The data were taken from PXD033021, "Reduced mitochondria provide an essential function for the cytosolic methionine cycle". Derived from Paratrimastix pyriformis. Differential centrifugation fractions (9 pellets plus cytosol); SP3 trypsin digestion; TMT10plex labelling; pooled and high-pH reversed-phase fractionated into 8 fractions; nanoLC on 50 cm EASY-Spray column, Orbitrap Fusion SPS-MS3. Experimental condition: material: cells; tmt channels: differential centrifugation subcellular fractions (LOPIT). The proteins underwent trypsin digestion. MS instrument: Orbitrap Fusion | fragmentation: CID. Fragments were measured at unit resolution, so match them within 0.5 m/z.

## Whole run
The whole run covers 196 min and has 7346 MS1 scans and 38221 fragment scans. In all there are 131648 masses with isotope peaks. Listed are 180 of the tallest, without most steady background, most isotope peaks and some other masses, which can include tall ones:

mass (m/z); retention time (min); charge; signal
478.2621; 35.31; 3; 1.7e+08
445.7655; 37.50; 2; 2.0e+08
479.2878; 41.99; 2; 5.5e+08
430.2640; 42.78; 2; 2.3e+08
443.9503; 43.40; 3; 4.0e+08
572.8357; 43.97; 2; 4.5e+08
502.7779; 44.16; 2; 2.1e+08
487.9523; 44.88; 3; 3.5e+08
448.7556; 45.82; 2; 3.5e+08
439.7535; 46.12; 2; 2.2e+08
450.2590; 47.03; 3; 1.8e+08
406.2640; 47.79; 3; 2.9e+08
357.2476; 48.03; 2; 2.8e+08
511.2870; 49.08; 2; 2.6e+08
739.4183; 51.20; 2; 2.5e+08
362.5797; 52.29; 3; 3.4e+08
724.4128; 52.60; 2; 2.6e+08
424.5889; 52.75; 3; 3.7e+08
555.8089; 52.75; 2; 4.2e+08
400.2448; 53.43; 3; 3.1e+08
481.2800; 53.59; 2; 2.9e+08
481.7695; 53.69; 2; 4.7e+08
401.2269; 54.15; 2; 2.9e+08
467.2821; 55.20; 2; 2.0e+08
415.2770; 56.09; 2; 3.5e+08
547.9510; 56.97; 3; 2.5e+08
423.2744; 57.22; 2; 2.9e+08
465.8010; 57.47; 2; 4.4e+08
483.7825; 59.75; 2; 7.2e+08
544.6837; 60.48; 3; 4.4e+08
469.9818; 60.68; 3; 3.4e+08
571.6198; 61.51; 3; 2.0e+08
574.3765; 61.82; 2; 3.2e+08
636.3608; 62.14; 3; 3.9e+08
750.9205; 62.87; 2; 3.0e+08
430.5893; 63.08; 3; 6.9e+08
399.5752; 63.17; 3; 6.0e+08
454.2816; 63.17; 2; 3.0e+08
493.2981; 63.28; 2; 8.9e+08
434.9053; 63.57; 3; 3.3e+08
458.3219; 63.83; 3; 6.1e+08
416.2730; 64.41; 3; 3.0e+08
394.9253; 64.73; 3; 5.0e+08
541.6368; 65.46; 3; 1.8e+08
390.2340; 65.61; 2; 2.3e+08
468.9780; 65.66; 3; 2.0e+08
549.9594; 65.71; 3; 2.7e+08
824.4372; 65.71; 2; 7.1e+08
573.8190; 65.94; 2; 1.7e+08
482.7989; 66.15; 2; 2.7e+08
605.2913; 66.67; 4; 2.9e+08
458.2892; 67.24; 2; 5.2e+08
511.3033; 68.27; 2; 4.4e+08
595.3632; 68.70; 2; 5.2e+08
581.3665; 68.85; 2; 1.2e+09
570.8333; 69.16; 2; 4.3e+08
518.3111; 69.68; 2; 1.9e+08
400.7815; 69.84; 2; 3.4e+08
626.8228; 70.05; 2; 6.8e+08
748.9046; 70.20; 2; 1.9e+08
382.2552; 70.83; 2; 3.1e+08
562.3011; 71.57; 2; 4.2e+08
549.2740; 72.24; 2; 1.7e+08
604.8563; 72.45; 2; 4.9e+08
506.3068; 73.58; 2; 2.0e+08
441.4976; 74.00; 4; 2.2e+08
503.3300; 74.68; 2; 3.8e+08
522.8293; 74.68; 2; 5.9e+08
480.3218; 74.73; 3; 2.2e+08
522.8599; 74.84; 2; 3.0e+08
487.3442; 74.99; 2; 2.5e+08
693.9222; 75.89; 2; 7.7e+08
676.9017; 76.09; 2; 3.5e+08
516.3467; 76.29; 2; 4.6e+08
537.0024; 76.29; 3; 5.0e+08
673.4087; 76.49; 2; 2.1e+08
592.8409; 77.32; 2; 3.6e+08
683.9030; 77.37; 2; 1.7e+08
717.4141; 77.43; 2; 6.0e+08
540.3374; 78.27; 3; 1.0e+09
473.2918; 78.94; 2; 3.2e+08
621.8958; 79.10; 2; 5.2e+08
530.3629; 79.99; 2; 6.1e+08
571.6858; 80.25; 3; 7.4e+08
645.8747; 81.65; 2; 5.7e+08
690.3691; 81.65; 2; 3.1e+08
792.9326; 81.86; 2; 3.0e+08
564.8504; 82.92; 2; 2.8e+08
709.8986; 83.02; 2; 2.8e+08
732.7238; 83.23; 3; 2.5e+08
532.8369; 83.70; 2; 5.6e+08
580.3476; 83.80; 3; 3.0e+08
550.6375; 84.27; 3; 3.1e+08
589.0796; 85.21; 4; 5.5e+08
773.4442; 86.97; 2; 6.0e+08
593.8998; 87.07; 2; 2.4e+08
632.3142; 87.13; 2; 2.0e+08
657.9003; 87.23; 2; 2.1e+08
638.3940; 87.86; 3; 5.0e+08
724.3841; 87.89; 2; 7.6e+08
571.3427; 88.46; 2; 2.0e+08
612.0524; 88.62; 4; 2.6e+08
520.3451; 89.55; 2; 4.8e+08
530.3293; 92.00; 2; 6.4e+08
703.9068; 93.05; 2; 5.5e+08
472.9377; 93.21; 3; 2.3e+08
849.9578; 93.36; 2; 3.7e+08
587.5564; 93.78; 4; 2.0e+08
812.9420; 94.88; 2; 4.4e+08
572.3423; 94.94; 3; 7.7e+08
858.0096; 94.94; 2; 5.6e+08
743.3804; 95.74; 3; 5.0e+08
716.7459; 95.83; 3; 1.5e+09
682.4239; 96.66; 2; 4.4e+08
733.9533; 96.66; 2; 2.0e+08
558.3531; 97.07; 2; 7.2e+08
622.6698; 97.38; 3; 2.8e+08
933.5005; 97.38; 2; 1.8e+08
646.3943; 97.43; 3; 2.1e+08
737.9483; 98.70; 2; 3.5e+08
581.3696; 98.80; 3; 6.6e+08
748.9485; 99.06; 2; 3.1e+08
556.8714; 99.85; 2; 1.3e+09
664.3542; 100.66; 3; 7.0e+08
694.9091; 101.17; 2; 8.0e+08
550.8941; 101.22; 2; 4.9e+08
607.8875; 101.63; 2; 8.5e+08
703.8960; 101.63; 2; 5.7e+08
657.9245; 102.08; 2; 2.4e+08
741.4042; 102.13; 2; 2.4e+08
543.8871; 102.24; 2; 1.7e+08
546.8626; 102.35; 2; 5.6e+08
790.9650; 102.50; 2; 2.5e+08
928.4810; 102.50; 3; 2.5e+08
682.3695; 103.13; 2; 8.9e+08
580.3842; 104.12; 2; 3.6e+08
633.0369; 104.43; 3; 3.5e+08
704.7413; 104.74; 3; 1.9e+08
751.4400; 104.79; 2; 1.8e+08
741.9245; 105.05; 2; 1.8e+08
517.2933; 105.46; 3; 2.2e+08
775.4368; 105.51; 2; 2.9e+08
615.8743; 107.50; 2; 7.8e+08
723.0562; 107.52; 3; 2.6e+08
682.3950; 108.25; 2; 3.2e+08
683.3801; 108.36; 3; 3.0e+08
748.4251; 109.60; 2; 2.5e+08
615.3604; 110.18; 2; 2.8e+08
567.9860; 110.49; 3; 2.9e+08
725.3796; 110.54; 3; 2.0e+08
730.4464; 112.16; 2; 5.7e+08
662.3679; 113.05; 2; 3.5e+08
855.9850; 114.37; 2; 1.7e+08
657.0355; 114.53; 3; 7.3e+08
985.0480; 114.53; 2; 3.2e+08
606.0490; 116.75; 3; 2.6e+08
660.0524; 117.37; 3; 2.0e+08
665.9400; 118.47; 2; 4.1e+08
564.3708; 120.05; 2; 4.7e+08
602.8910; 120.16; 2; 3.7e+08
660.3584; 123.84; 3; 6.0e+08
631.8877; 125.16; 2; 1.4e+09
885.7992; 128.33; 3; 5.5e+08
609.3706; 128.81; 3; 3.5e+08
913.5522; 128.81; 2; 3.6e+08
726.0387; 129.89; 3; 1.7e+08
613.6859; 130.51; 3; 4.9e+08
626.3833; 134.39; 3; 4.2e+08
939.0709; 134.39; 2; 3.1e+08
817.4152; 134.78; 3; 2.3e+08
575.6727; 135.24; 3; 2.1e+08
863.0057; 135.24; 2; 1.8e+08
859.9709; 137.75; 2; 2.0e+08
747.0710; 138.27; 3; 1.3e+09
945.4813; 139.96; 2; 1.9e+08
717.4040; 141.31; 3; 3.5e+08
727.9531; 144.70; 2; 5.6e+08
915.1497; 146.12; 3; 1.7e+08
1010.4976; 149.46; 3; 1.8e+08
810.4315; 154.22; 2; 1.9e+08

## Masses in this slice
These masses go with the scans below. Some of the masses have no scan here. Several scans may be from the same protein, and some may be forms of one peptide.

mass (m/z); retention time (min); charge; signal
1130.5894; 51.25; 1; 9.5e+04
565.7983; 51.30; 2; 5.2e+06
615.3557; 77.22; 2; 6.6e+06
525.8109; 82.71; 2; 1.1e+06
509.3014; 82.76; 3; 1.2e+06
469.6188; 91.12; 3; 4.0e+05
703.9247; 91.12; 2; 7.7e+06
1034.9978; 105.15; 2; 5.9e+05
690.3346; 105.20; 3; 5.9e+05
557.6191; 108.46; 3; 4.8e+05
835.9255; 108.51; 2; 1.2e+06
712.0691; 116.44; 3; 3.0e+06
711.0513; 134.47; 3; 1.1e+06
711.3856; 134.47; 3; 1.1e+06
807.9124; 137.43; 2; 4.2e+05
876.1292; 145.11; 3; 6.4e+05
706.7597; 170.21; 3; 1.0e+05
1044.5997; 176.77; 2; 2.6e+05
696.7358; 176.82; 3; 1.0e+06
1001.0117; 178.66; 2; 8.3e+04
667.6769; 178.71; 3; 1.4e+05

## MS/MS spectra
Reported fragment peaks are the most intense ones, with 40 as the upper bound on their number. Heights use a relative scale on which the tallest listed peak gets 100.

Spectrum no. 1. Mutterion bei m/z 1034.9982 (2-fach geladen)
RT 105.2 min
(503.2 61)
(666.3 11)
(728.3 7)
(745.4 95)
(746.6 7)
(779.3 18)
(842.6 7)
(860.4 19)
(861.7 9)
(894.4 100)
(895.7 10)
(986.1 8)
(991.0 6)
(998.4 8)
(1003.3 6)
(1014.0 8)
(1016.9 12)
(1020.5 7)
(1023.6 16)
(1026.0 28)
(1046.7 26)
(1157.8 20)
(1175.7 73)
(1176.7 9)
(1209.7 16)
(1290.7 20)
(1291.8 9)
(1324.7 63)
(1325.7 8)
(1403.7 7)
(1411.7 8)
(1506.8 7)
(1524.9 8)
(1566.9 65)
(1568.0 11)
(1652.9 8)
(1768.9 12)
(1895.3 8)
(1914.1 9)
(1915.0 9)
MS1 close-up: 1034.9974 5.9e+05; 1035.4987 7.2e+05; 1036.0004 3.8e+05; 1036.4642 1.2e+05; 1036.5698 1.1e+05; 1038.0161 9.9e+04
Proposed peptide: [TMT6plex]-ASDYLDEGEDSLQIER
Est. probability: 0.99
Assigned peaks: y6+ at 745.4, y7+ at 860.4, y9+ at 1046.7, y10+ at 1175.7, y11+ at 1290.7, y12+ at 1403.7, y13+ at 1566.9, y15+ at 1768.9, b3+ at 503.2, b4+ at 666.3, b5+ at 779.3, b6+ at 894.4, b7+ at 1023.6, b9+ at 1209.7, b10+ at 1324.7, b11+ at 1411.7, b12+ at 1524.9, b13+ at 1652.9, y7-H2O+ at 842.6, y10-H2O+ at 1157.8, b12-H2O+ at 1506.8, prec-H2O++ at 1026.0, y10+ M+1 at 1176.7, y11+ M+1 at 1291.8, b10+ M+1 at 1325.7, y13+ M+1 at 1568.0

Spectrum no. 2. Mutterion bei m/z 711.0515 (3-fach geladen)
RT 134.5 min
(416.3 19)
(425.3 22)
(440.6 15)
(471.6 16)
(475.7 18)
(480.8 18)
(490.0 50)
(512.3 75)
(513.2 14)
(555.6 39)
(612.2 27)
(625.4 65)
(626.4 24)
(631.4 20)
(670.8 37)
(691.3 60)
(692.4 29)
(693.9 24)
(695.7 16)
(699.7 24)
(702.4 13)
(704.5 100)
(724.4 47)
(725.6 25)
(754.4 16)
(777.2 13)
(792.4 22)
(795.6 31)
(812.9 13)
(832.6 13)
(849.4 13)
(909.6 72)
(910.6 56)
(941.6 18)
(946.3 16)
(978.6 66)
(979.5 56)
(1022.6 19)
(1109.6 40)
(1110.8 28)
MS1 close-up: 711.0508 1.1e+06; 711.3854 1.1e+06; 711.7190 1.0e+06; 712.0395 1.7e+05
Proposed peptide: [TMT6plex]-SSSTVTGEMINAVISHLR
Est. probability: 0.99
Assigned peaks: y3+ at 425.3, y4+ at 512.3, y5+ at 625.4, y6+ at 724.4, y7+ at 795.6, y8+ at 909.6, y9+ at 1022.6, y12++ at 670.8, b5+ at 691.3, b6+ at 792.4, b7+ at 849.4, b8+ at 978.6, b9+ at 1109.6, b9++ at 555.6, b12++ at 704.5, y4+ M+1 at 513.2, y5+ M+1 at 626.4, b5+ M+1 at 692.4, y6+ M+1 at 725.6

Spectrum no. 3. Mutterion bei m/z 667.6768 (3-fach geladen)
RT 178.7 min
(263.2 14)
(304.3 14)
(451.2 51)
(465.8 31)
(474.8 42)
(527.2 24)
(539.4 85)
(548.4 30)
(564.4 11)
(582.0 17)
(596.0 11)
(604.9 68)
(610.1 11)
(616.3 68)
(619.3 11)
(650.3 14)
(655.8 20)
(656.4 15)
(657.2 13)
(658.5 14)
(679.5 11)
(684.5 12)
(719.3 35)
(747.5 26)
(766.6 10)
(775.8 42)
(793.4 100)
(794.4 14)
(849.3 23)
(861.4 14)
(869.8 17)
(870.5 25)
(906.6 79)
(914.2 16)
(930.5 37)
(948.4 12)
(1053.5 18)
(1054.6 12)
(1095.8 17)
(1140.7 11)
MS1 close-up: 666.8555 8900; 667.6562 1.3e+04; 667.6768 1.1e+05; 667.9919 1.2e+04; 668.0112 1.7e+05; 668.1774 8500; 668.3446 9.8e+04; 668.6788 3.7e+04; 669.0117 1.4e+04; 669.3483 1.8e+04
Proposed peptide: [TMT6plex]-AMAIMNSFINDIFER
Est. probability: 0.99
Assigned peaks: y2+ at 304.3, y3+ at 451.2, y4+ at 564.4, y5+ at 679.5, y6+ at 793.4, y7+ at 906.6, y8+ at 1053.5, y8++ at 527.2, y9+ at 1140.7, b4+ at 616.3, b5+ at 747.5, b6+ at 861.4, b7+ at 948.4, b7++ at 474.8, b8+ at 1095.8, b8++ at 548.4, b9++ at 604.9, b11++ at 719.3, b12++ at 775.8, b13++ at 849.3, b14++ at 914.2, y11-H2O++ at 684.5, b7-H2O++ at 465.8, b8-H2O++ at 539.4, b9-H2O++ at 596.0, y6+ M+1 at 794.4, y8+ M+1 at 1054.6

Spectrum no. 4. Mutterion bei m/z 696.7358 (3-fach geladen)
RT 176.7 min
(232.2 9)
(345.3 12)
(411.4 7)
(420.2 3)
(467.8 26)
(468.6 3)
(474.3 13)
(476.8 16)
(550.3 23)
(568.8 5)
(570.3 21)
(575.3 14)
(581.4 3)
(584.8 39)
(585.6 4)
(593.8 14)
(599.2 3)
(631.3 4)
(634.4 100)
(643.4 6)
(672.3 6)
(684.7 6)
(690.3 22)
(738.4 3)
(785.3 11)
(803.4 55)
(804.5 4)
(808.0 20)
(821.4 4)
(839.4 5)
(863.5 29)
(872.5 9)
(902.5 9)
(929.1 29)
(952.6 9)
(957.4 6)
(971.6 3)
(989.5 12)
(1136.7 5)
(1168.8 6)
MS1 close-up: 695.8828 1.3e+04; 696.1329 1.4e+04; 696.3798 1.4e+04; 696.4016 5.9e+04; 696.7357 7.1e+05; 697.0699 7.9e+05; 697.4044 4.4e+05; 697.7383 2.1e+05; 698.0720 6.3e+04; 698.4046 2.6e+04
Proposed peptide: [TMT6plex]-IGGIPATLFSVIDTEIGR
Est. probability: 0.99
Assigned peaks: y2+ at 232.2, y3+ at 345.3, y4+ at 474.3, y5+ at 575.3, y6+ at 690.3, y7+ at 803.4, y8+ at 902.5, y9+ at 989.5, y10+ at 1136.7, y10++ at 568.8, b4+ at 570.3, b6+ at 738.4, b7+ at 839.4, b7++ at 420.2, b8+ at 952.6, b8++ at 476.8, b9++ at 550.3, b10++ at 593.8, b11++ at 643.4, b15++ at 872.5, b16++ at 929.1, b17++ at 957.4, y6-H2O+ at 672.3, y7-H2O+ at 785.3, y9-H2O+ at 971.6, b10-H2O++ at 584.8, b11-H2O++ at 634.4, b15-H2O++ at 863.5, y7+ M+1 at 804.5

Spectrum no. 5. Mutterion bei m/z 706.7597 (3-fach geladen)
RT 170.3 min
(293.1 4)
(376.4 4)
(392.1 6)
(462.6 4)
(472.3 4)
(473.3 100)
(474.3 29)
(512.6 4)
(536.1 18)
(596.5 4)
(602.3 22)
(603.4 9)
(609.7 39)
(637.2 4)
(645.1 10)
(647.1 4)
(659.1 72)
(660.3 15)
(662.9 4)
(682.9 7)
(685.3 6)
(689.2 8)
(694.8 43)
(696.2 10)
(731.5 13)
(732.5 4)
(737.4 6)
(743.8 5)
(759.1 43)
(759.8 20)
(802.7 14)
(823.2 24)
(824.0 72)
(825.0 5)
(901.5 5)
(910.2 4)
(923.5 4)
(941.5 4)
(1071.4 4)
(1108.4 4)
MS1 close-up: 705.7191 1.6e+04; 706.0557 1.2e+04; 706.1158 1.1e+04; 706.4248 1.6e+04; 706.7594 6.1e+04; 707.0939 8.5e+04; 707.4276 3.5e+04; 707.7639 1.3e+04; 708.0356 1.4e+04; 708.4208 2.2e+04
Proposed peptide: [TMT6plex]-IPVVVSVFFVAEEPK[TMT6plex]
Est. probability: 0.99
Assigned peaks: y1+ at 376.4, y2+ at 473.3, y3+ at 602.3, y4+ at 731.5, y5+ at 802.7, y6+ at 901.5, b5+ at 737.4, b7+ at 923.5, b8++ at 536.1, b9++ at 609.7, b10++ at 659.1, b11++ at 694.8, b12++ at 759.1, b13++ at 824.0, y2+ M+1 at 474.3, y3+ M+1 at 603.4, y4+ M+1 at 732.5

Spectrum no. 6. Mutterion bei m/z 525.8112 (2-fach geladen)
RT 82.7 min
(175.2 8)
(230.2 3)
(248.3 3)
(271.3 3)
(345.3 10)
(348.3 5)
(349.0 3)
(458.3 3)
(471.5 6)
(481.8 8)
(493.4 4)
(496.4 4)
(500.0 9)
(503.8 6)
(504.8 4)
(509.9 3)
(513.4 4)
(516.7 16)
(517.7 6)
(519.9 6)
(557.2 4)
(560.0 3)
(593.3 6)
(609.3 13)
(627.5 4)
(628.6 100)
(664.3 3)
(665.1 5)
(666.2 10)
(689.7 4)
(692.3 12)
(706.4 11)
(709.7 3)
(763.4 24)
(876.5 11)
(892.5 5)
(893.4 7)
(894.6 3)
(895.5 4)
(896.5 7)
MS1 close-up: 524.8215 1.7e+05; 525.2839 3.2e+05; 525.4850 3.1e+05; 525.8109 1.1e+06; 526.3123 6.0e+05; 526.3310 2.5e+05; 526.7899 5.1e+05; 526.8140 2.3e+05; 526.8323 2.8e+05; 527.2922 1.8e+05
Proposed peptide: [TMT6plex]-DTFVALR
Est. probability: 0.98
Assigned peaks: y1+ at 175.2, y4+ at 458.3, y6+ at 706.4, b1+ at 345.3, b3+ at 593.3, b4+ at 692.3, b5+ at 763.4, b6+ at 876.5, y2-NH3+ at 271.3, prec-H2O++ at 516.7

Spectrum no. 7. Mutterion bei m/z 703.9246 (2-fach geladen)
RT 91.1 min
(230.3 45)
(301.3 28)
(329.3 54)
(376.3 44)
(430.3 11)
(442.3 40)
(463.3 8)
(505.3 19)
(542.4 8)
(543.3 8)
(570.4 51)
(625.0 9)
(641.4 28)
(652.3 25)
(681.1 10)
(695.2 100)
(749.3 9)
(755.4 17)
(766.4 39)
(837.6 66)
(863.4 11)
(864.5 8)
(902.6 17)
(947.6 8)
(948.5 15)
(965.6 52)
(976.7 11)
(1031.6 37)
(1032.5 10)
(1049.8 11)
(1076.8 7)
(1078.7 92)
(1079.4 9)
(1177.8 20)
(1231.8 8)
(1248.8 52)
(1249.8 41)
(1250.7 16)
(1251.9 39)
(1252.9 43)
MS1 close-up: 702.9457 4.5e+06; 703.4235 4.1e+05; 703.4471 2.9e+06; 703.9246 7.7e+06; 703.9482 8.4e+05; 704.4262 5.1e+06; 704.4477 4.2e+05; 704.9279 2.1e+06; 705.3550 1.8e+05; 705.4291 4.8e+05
Proposed peptide: [TMT6plex]-VLQANFEK[TMT6plex]
Est. probability: 0.99
Assigned peaks: y1+ at 376.3, y2+ at 505.3, y3+ at 652.3, y4+ at 766.4, y5+ at 837.6, y6+ at 965.6, y7+ at 1078.7, b1+ at 329.3, b2+ at 442.3, b3+ at 570.4, b4+ at 641.4, b5+ at 755.4, b6+ at 902.6, b7+ at 1031.6, y4-NH3+ at 749.3, y6-H2O+ at 947.6, y6-NH3+ at 948.5, a1+ at 301.3, a3+ at 542.4, prec-H2O++ at 695.2, b7+ M+1 at 1032.5

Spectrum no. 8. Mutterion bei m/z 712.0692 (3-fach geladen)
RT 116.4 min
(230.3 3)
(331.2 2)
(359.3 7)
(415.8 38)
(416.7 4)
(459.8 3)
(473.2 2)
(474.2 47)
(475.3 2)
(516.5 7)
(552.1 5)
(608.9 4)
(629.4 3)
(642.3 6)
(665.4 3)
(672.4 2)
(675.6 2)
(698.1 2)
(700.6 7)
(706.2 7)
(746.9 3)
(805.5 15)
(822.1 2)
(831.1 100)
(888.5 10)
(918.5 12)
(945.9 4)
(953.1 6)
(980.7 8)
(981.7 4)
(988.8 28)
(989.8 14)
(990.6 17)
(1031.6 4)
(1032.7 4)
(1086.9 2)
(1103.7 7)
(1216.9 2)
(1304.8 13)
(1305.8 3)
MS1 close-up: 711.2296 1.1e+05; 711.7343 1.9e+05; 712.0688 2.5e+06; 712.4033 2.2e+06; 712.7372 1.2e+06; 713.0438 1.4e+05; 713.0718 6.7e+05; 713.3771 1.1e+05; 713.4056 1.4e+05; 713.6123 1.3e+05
Proposed peptide: [TMT6plex]-EDPAYLIASDLANK[TMT6plex]R
Est. probability: 0.99
Assigned peaks: y5++ at 415.8, y7+ at 1032.7, y8+ at 1103.7, y9+ at 1216.9, y9++ at 608.9, y10++ at 665.4, y11++ at 746.9, y13++ at 831.1, y14++ at 888.5, b1+ at 359.3, b2+ at 474.2, b4+ at 642.3, b5+ at 805.5, b6+ at 918.5, b6++ at 459.8, b7+ at 1031.6, b8++ at 552.1, b10+ at 1304.8, b14++ at 980.7, y3-NH3+ at 629.4, y13-H2O++ at 822.1, prec-H2O+++ at 706.2, b2+ M+1 at 475.3, b10+ M+1 at 1305.8

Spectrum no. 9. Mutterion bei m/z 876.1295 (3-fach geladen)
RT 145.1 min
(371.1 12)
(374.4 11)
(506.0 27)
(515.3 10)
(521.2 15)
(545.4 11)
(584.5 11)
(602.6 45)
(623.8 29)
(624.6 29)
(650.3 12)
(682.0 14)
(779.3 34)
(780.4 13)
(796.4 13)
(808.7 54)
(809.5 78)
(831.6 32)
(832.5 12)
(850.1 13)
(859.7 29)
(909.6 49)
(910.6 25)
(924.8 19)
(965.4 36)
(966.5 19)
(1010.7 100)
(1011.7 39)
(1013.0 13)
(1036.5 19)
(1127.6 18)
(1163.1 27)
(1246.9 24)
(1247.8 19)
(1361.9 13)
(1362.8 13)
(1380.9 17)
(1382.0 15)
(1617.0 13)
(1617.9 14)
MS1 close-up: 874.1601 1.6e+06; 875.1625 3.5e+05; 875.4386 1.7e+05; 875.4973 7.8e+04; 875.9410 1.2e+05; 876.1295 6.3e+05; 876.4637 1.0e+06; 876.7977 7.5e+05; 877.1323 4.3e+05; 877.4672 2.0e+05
Proposed peptide: [TMT6plex]-VSVSPPITPSADPIAWEEFAQR
Est. probability: 0.99
Assigned peaks: y3+ at 374.4, y4+ at 521.2, y5+ at 650.3, y6+ at 779.3, y7+ at 965.4, y8+ at 1036.5, y10+ at 1246.9, y10++ at 623.8, y11+ at 1361.9, y14+ at 1617.0, y14++ at 808.7, y15++ at 859.7, y18++ at 1013.0, b3+ at 515.3, b4+ at 602.6, b6+ at 796.4, b7+ at 909.6, b8+ at 1010.7, b8++ at 506.0, b12+ at 1380.9, b15++ at 831.6, b16++ at 924.8, b4-H2O+ at 584.5, y6+ M+1 at 780.4, b7+ M+1 at 910.6, y7+ M+1 at 966.5, b8+ M+1 at 1011.7, y10+ M+1 at 1247.8, y11+ M+1 at 1362.8, b12+ M+1 at 1382.0, y14+ M+1 at 1617.9

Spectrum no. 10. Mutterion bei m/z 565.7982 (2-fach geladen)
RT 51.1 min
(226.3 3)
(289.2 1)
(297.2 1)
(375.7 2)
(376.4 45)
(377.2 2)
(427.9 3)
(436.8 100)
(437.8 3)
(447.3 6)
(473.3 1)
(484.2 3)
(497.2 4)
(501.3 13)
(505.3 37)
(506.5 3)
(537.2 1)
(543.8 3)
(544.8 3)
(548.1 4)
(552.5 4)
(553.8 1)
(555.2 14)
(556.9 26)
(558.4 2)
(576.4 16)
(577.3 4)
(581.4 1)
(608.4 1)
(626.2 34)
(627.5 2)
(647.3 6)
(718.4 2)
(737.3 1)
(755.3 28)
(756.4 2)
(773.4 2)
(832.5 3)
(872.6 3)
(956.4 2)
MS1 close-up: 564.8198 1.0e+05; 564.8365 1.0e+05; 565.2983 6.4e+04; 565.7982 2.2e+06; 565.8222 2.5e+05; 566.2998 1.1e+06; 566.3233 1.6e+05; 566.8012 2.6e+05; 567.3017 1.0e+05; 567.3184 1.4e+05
Proposed peptide: [Acetyl]-SEPQAAEK[TMT6plex]
Est. probability: 0.99
Assigned peaks: y1+ at 376.4, y2+ at 505.3, y3+ at 576.4, y4+ at 647.3, y6+ at 872.6, y6++ at 436.8, y7++ at 501.3, b4+ at 484.2, b5+ at 555.2, b6+ at 626.2, b7+ at 755.3, b5-H2O+ at 537.2, b7-H2O+ at 737.3, prec-H2O++ at 556.9, y1+ M+1 at 377.2, y3+ M+1 at 577.3, b7+ M+1 at 756.4

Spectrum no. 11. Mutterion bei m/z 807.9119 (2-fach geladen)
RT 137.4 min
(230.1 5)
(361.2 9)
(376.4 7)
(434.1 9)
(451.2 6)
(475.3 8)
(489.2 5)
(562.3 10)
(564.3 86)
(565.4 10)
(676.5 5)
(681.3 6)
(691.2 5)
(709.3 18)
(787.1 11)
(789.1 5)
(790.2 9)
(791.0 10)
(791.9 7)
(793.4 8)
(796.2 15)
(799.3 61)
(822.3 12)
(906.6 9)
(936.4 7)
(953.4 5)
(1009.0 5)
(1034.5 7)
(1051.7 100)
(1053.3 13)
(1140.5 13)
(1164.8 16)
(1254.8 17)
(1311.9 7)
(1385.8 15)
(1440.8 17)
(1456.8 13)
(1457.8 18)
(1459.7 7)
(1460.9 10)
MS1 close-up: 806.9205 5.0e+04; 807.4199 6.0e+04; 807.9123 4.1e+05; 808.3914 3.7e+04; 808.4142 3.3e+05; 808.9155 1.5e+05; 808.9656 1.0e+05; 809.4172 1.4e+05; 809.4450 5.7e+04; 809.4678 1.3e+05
Relative to scan 3, this peptide measures about 386.20 Da lighter. The peaks in common include that scan's y3+, y4+, y6+, y7+, y8+ and y9+. Shifted by that mass: scan 3's b5+ to 361.2 (b1+ here), b6+ to 475.3 (b2+ here), b7+ to 562.3 (b3+ here), b8+ to 709.3 (b4+ here).
Proposed peptide: [TMT6plex]-MNSFINDIFER
Est. probability: 0.99
Assigned peaks: y3+ at 451.2, y4+ at 564.3, y6+ at 793.4, y7+ at 906.6, y8+ at 1053.3, y9+ at 1140.5, y10+ at 1254.8, b1+ at 361.2, b2+ at 475.3, b3+ at 562.3, b4+ at 709.3, b5+ at 822.3, b6+ at 936.4, b7+ at 1051.7, b8+ at 1164.8, b9+ at 1311.9, b10+ at 1440.8, y3-NH3+ at 434.1, b4-H2O+ at 691.2, b7-NH3+ at 1034.5, a4+ at 681.3, prec-H2O++ at 799.3, y4+ M+1 at 565.4

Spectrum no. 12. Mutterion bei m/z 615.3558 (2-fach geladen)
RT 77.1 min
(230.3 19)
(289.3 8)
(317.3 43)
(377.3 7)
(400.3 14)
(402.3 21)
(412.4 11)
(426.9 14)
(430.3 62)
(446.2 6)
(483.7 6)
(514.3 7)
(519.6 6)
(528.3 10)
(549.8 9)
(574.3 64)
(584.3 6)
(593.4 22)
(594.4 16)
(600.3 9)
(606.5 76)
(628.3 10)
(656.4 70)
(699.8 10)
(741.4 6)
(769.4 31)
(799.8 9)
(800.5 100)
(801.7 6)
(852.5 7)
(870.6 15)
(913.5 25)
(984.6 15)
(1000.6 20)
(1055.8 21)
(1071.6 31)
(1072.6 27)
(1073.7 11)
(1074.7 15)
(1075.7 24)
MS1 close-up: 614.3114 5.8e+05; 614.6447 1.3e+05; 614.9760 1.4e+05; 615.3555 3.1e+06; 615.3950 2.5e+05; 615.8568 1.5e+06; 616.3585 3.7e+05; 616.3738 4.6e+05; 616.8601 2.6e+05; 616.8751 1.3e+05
Proposed peptide: [TMT6plex]-SLPELTNAR
Est. probability: 0.99
Assigned peaks: y5+ at 574.3, y7+ at 800.5, y8+ at 913.5, b1+ at 317.3, b2+ at 430.3, b4+ at 656.4, b5+ at 769.4, b6+ at 870.6, b7+ at 984.6, b8+ at 1055.8, b2-H2O+ at 412.4, b6-H2O+ at 852.5, a1+ at 289.3, a2+ at 402.3, prec-H2O++ at 606.5

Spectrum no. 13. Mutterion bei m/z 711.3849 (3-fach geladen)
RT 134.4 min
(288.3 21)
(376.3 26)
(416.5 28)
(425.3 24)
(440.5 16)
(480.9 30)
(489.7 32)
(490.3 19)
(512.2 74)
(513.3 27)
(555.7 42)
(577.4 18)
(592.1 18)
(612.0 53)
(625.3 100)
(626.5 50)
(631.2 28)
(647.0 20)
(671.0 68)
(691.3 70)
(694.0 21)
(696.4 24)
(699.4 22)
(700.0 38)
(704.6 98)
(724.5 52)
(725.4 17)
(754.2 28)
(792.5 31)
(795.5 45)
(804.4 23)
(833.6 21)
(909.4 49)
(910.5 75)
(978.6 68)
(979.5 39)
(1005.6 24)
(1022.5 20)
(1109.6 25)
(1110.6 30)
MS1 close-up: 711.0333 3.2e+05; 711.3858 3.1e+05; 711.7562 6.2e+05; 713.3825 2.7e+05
Proposed peptide: [TMT6plex]-SSSTVTGEMINAVISHLR at M+1
Est. probability: 0.98
Assigned peaks: y2+ at 288.3, y3+ at 425.3, y4+ at 512.2, y5+ at 625.3, y6+ at 724.5, y7+ at 795.5, y8+ at 909.4, y9+ at 1022.5, y10++ at 577.4, b4+ at 592.1, b5+ at 691.3, b6+ at 792.5, b8+ at 978.6, b9+ at 1109.6, b9++ at 555.7, b10++ at 612.0, b12++ at 704.6, b13++ at 754.2, y9-NH3+ at 1005.6, a2+ at 376.3, y13+++ or b8-H2O++ at 480.9, y4+ M+1 at 513.3, y5+ M+1 at 626.5, y6+ M+1 at 725.4, b8+ M+1 at 979.5

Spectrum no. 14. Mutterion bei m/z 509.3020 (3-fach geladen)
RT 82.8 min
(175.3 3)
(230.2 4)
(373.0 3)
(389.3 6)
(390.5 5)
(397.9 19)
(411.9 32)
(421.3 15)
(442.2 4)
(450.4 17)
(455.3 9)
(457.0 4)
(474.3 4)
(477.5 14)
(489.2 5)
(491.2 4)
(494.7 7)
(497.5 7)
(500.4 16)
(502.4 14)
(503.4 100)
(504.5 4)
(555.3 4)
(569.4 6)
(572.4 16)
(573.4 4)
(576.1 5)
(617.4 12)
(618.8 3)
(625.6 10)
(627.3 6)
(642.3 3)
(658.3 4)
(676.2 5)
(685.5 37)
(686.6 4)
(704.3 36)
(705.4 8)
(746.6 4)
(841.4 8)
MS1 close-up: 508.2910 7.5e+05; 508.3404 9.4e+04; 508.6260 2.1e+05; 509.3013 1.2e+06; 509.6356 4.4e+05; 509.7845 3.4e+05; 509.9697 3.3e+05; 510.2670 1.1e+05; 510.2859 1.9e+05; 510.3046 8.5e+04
Proposed peptide: [TMT6plex]-LTQLHSDILTR
Est. probability: 0.99
Assigned peaks: y1+ at 175.3, y3+ at 389.3, y4+ at 502.4, y5+ at 617.4, y6+ at 704.3, y7+ at 841.4, y7++ at 421.3, y8++ at 477.5, b3+ at 572.4, b4+ at 685.5, b5++ at 411.9, b6++ at 455.3, b8++ at 569.4, b9++ at 625.6, prec-H2O+++ at 503.4, b3+ M+1 at 573.4, b4+ M+1 at 686.6, y6+ M+1 at 705.4

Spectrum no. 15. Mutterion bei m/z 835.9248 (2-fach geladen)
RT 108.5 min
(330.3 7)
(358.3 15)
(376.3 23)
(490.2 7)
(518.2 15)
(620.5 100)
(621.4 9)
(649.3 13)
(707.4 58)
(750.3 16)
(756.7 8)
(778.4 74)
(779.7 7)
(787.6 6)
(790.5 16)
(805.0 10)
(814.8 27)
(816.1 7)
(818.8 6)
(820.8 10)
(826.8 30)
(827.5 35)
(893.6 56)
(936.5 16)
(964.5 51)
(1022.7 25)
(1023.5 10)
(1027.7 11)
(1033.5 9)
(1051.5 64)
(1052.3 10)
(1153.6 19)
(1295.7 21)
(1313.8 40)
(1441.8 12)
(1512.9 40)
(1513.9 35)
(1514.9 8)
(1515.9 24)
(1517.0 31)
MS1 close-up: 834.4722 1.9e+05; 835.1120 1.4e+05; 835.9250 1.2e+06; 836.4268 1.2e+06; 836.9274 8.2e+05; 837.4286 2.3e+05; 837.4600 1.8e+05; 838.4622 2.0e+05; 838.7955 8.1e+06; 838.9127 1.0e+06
Proposed peptide: [TMT6plex]-QC[Carbamidomethyl]MEWSPFK[TMT6plex]
Est. probability: 0.99
Assigned peaks: y1+ at 376.3, y3+ at 620.5, y4+ at 707.4, y5+ at 893.6, y6+ at 1022.7, y7+ at 1153.6, y8+ at 1313.8, b1+ at 358.3, b2+ at 518.2, b3+ at 649.3, b4+ at 778.4, b5+ at 964.5, b6+ at 1051.5, b6-H2O+ at 1033.5, a1+ at 330.3, a2+ at 490.2, a5+ at 936.5, b8+ or y8-H2O+ at 1295.7, prec-H2O++ at 826.8, y6+ M+1 at 1023.5, b6+ M+1 at 1052.3

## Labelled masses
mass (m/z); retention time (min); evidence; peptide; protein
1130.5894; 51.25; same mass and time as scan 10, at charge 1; [Acetyl]-SEPQAAEK[TMT6plex]; Histone H2B (A0ABQ8UJD0)
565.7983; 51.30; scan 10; [Acetyl]-SEPQAAEK[TMT6plex]; Histone H2B (A0ABQ8UJD0)
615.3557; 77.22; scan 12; [TMT6plex]-SLPELTNAR; Glycogen debranching enzyme (A0ABQ8UKS1)
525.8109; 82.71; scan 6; [TMT6plex]-DTFVALR; Glycogen debranching enzyme (A0ABQ8UKS1)
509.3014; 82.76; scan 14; [TMT6plex]-LTQLHSDILTR; Activating signal cointegrator 1 complex subunit 1 (A0ABQ8UKS3)
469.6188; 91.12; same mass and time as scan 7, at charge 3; [TMT6plex]-VLQANFEK[TMT6plex]; Glycogen debranching enzyme (A0ABQ8UKS1)
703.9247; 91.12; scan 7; [TMT6plex]-VLQANFEK[TMT6plex]; Glycogen debranching enzyme (A0ABQ8UKS1)
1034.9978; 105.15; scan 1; [TMT6plex]-ASDYLDEGEDSLQIER; Activating signal cointegrator 1 complex subunit 1 (A0ABQ8UKS3)
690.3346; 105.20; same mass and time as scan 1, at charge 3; [TMT6plex]-ASDYLDEGEDSLQIER; Activating signal cointegrator 1 complex subunit 1 (A0ABQ8UKS3)
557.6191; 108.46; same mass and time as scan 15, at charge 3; [TMT6plex]-QC[Carbamidomethyl]MEWSPFK[TMT6plex]; Glycogen debranching enzyme (A0ABQ8UKS1)
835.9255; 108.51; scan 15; [TMT6plex]-QC[Carbamidomethyl]MEWSPFK[TMT6plex]; Glycogen debranching enzyme (A0ABQ8UKS1)
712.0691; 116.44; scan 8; [TMT6plex]-EDPAYLIASDLANK[TMT6plex]R; Glycogen debranching enzyme (A0ABQ8UKS1)
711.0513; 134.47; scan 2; [TMT6plex]-SSSTVTGEMINAVISHLR; Xpg i-region protein (A0ABQ8UIS4)
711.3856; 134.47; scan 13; [TMT6plex]-SSSTVTGEMINAVISHLR at M+1; Xpg i-region protein (A0ABQ8UIS4)
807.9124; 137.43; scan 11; [TMT6plex]-MNSFINDIFER; Histone H2B (A0ABQ8UJD0)
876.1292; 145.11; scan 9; [TMT6plex]-VSVSPPITPSADPIAWEEFAQR; Glycogen debranching enzyme (A0ABQ8UKS1)
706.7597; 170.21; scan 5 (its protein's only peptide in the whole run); [TMT6plex]-IPVVVSVFFVAEEPK[TMT6plex]; Zinc finger protein (A0ABQ8UBK3) (rests on one peptide)
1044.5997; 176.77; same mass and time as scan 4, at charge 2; [TMT6plex]-IGGIPATLFSVIDTEIGR; Xpg i-region protein (A0ABQ8UIS4)
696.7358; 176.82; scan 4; [TMT6plex]-IGGIPATLFSVIDTEIGR; Xpg i-region protein (A0ABQ8UIS4)
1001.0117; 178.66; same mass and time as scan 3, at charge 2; [TMT6plex]-AMAIMNSFINDIFER; Histone H2B (A0ABQ8UJD0)
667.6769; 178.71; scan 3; [TMT6plex]-AMAIMNSFINDIFER; Histone H2B (A0ABQ8UJD0)

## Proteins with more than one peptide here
- Scans 1 and 14: 2 peptides of Activating signal cointegrator 1 complex subunit 1 (PAPYR_4203, A0ABQ8UKS3). These scans cover residues 36-51 and 152-162 of its 564 residues.
- Scans 2, 4 and 13: 2 peptides of Xpg i-region protein (PAPYR_4929, A0ABQ8UIS4). These scans cover residues 48-65 and 122-139 of its 296 residues.
- Scans 3, 10 and 11: 3 peptides of Histone H2B (PAPYR_3997, A0ABQ8UJD0). These scans cover residues 2-9 and 60-74 of its 127 residues.
- Scans 6, 7, 8, 9, 12 and 15: 6 peptides of Glycogen debranching enzyme (PAPYR_5993, A0ABQ8UKS1). These scans cover residues 52-58, 302-309, 319-333, 493-514 and 525-542 of its 583 residues.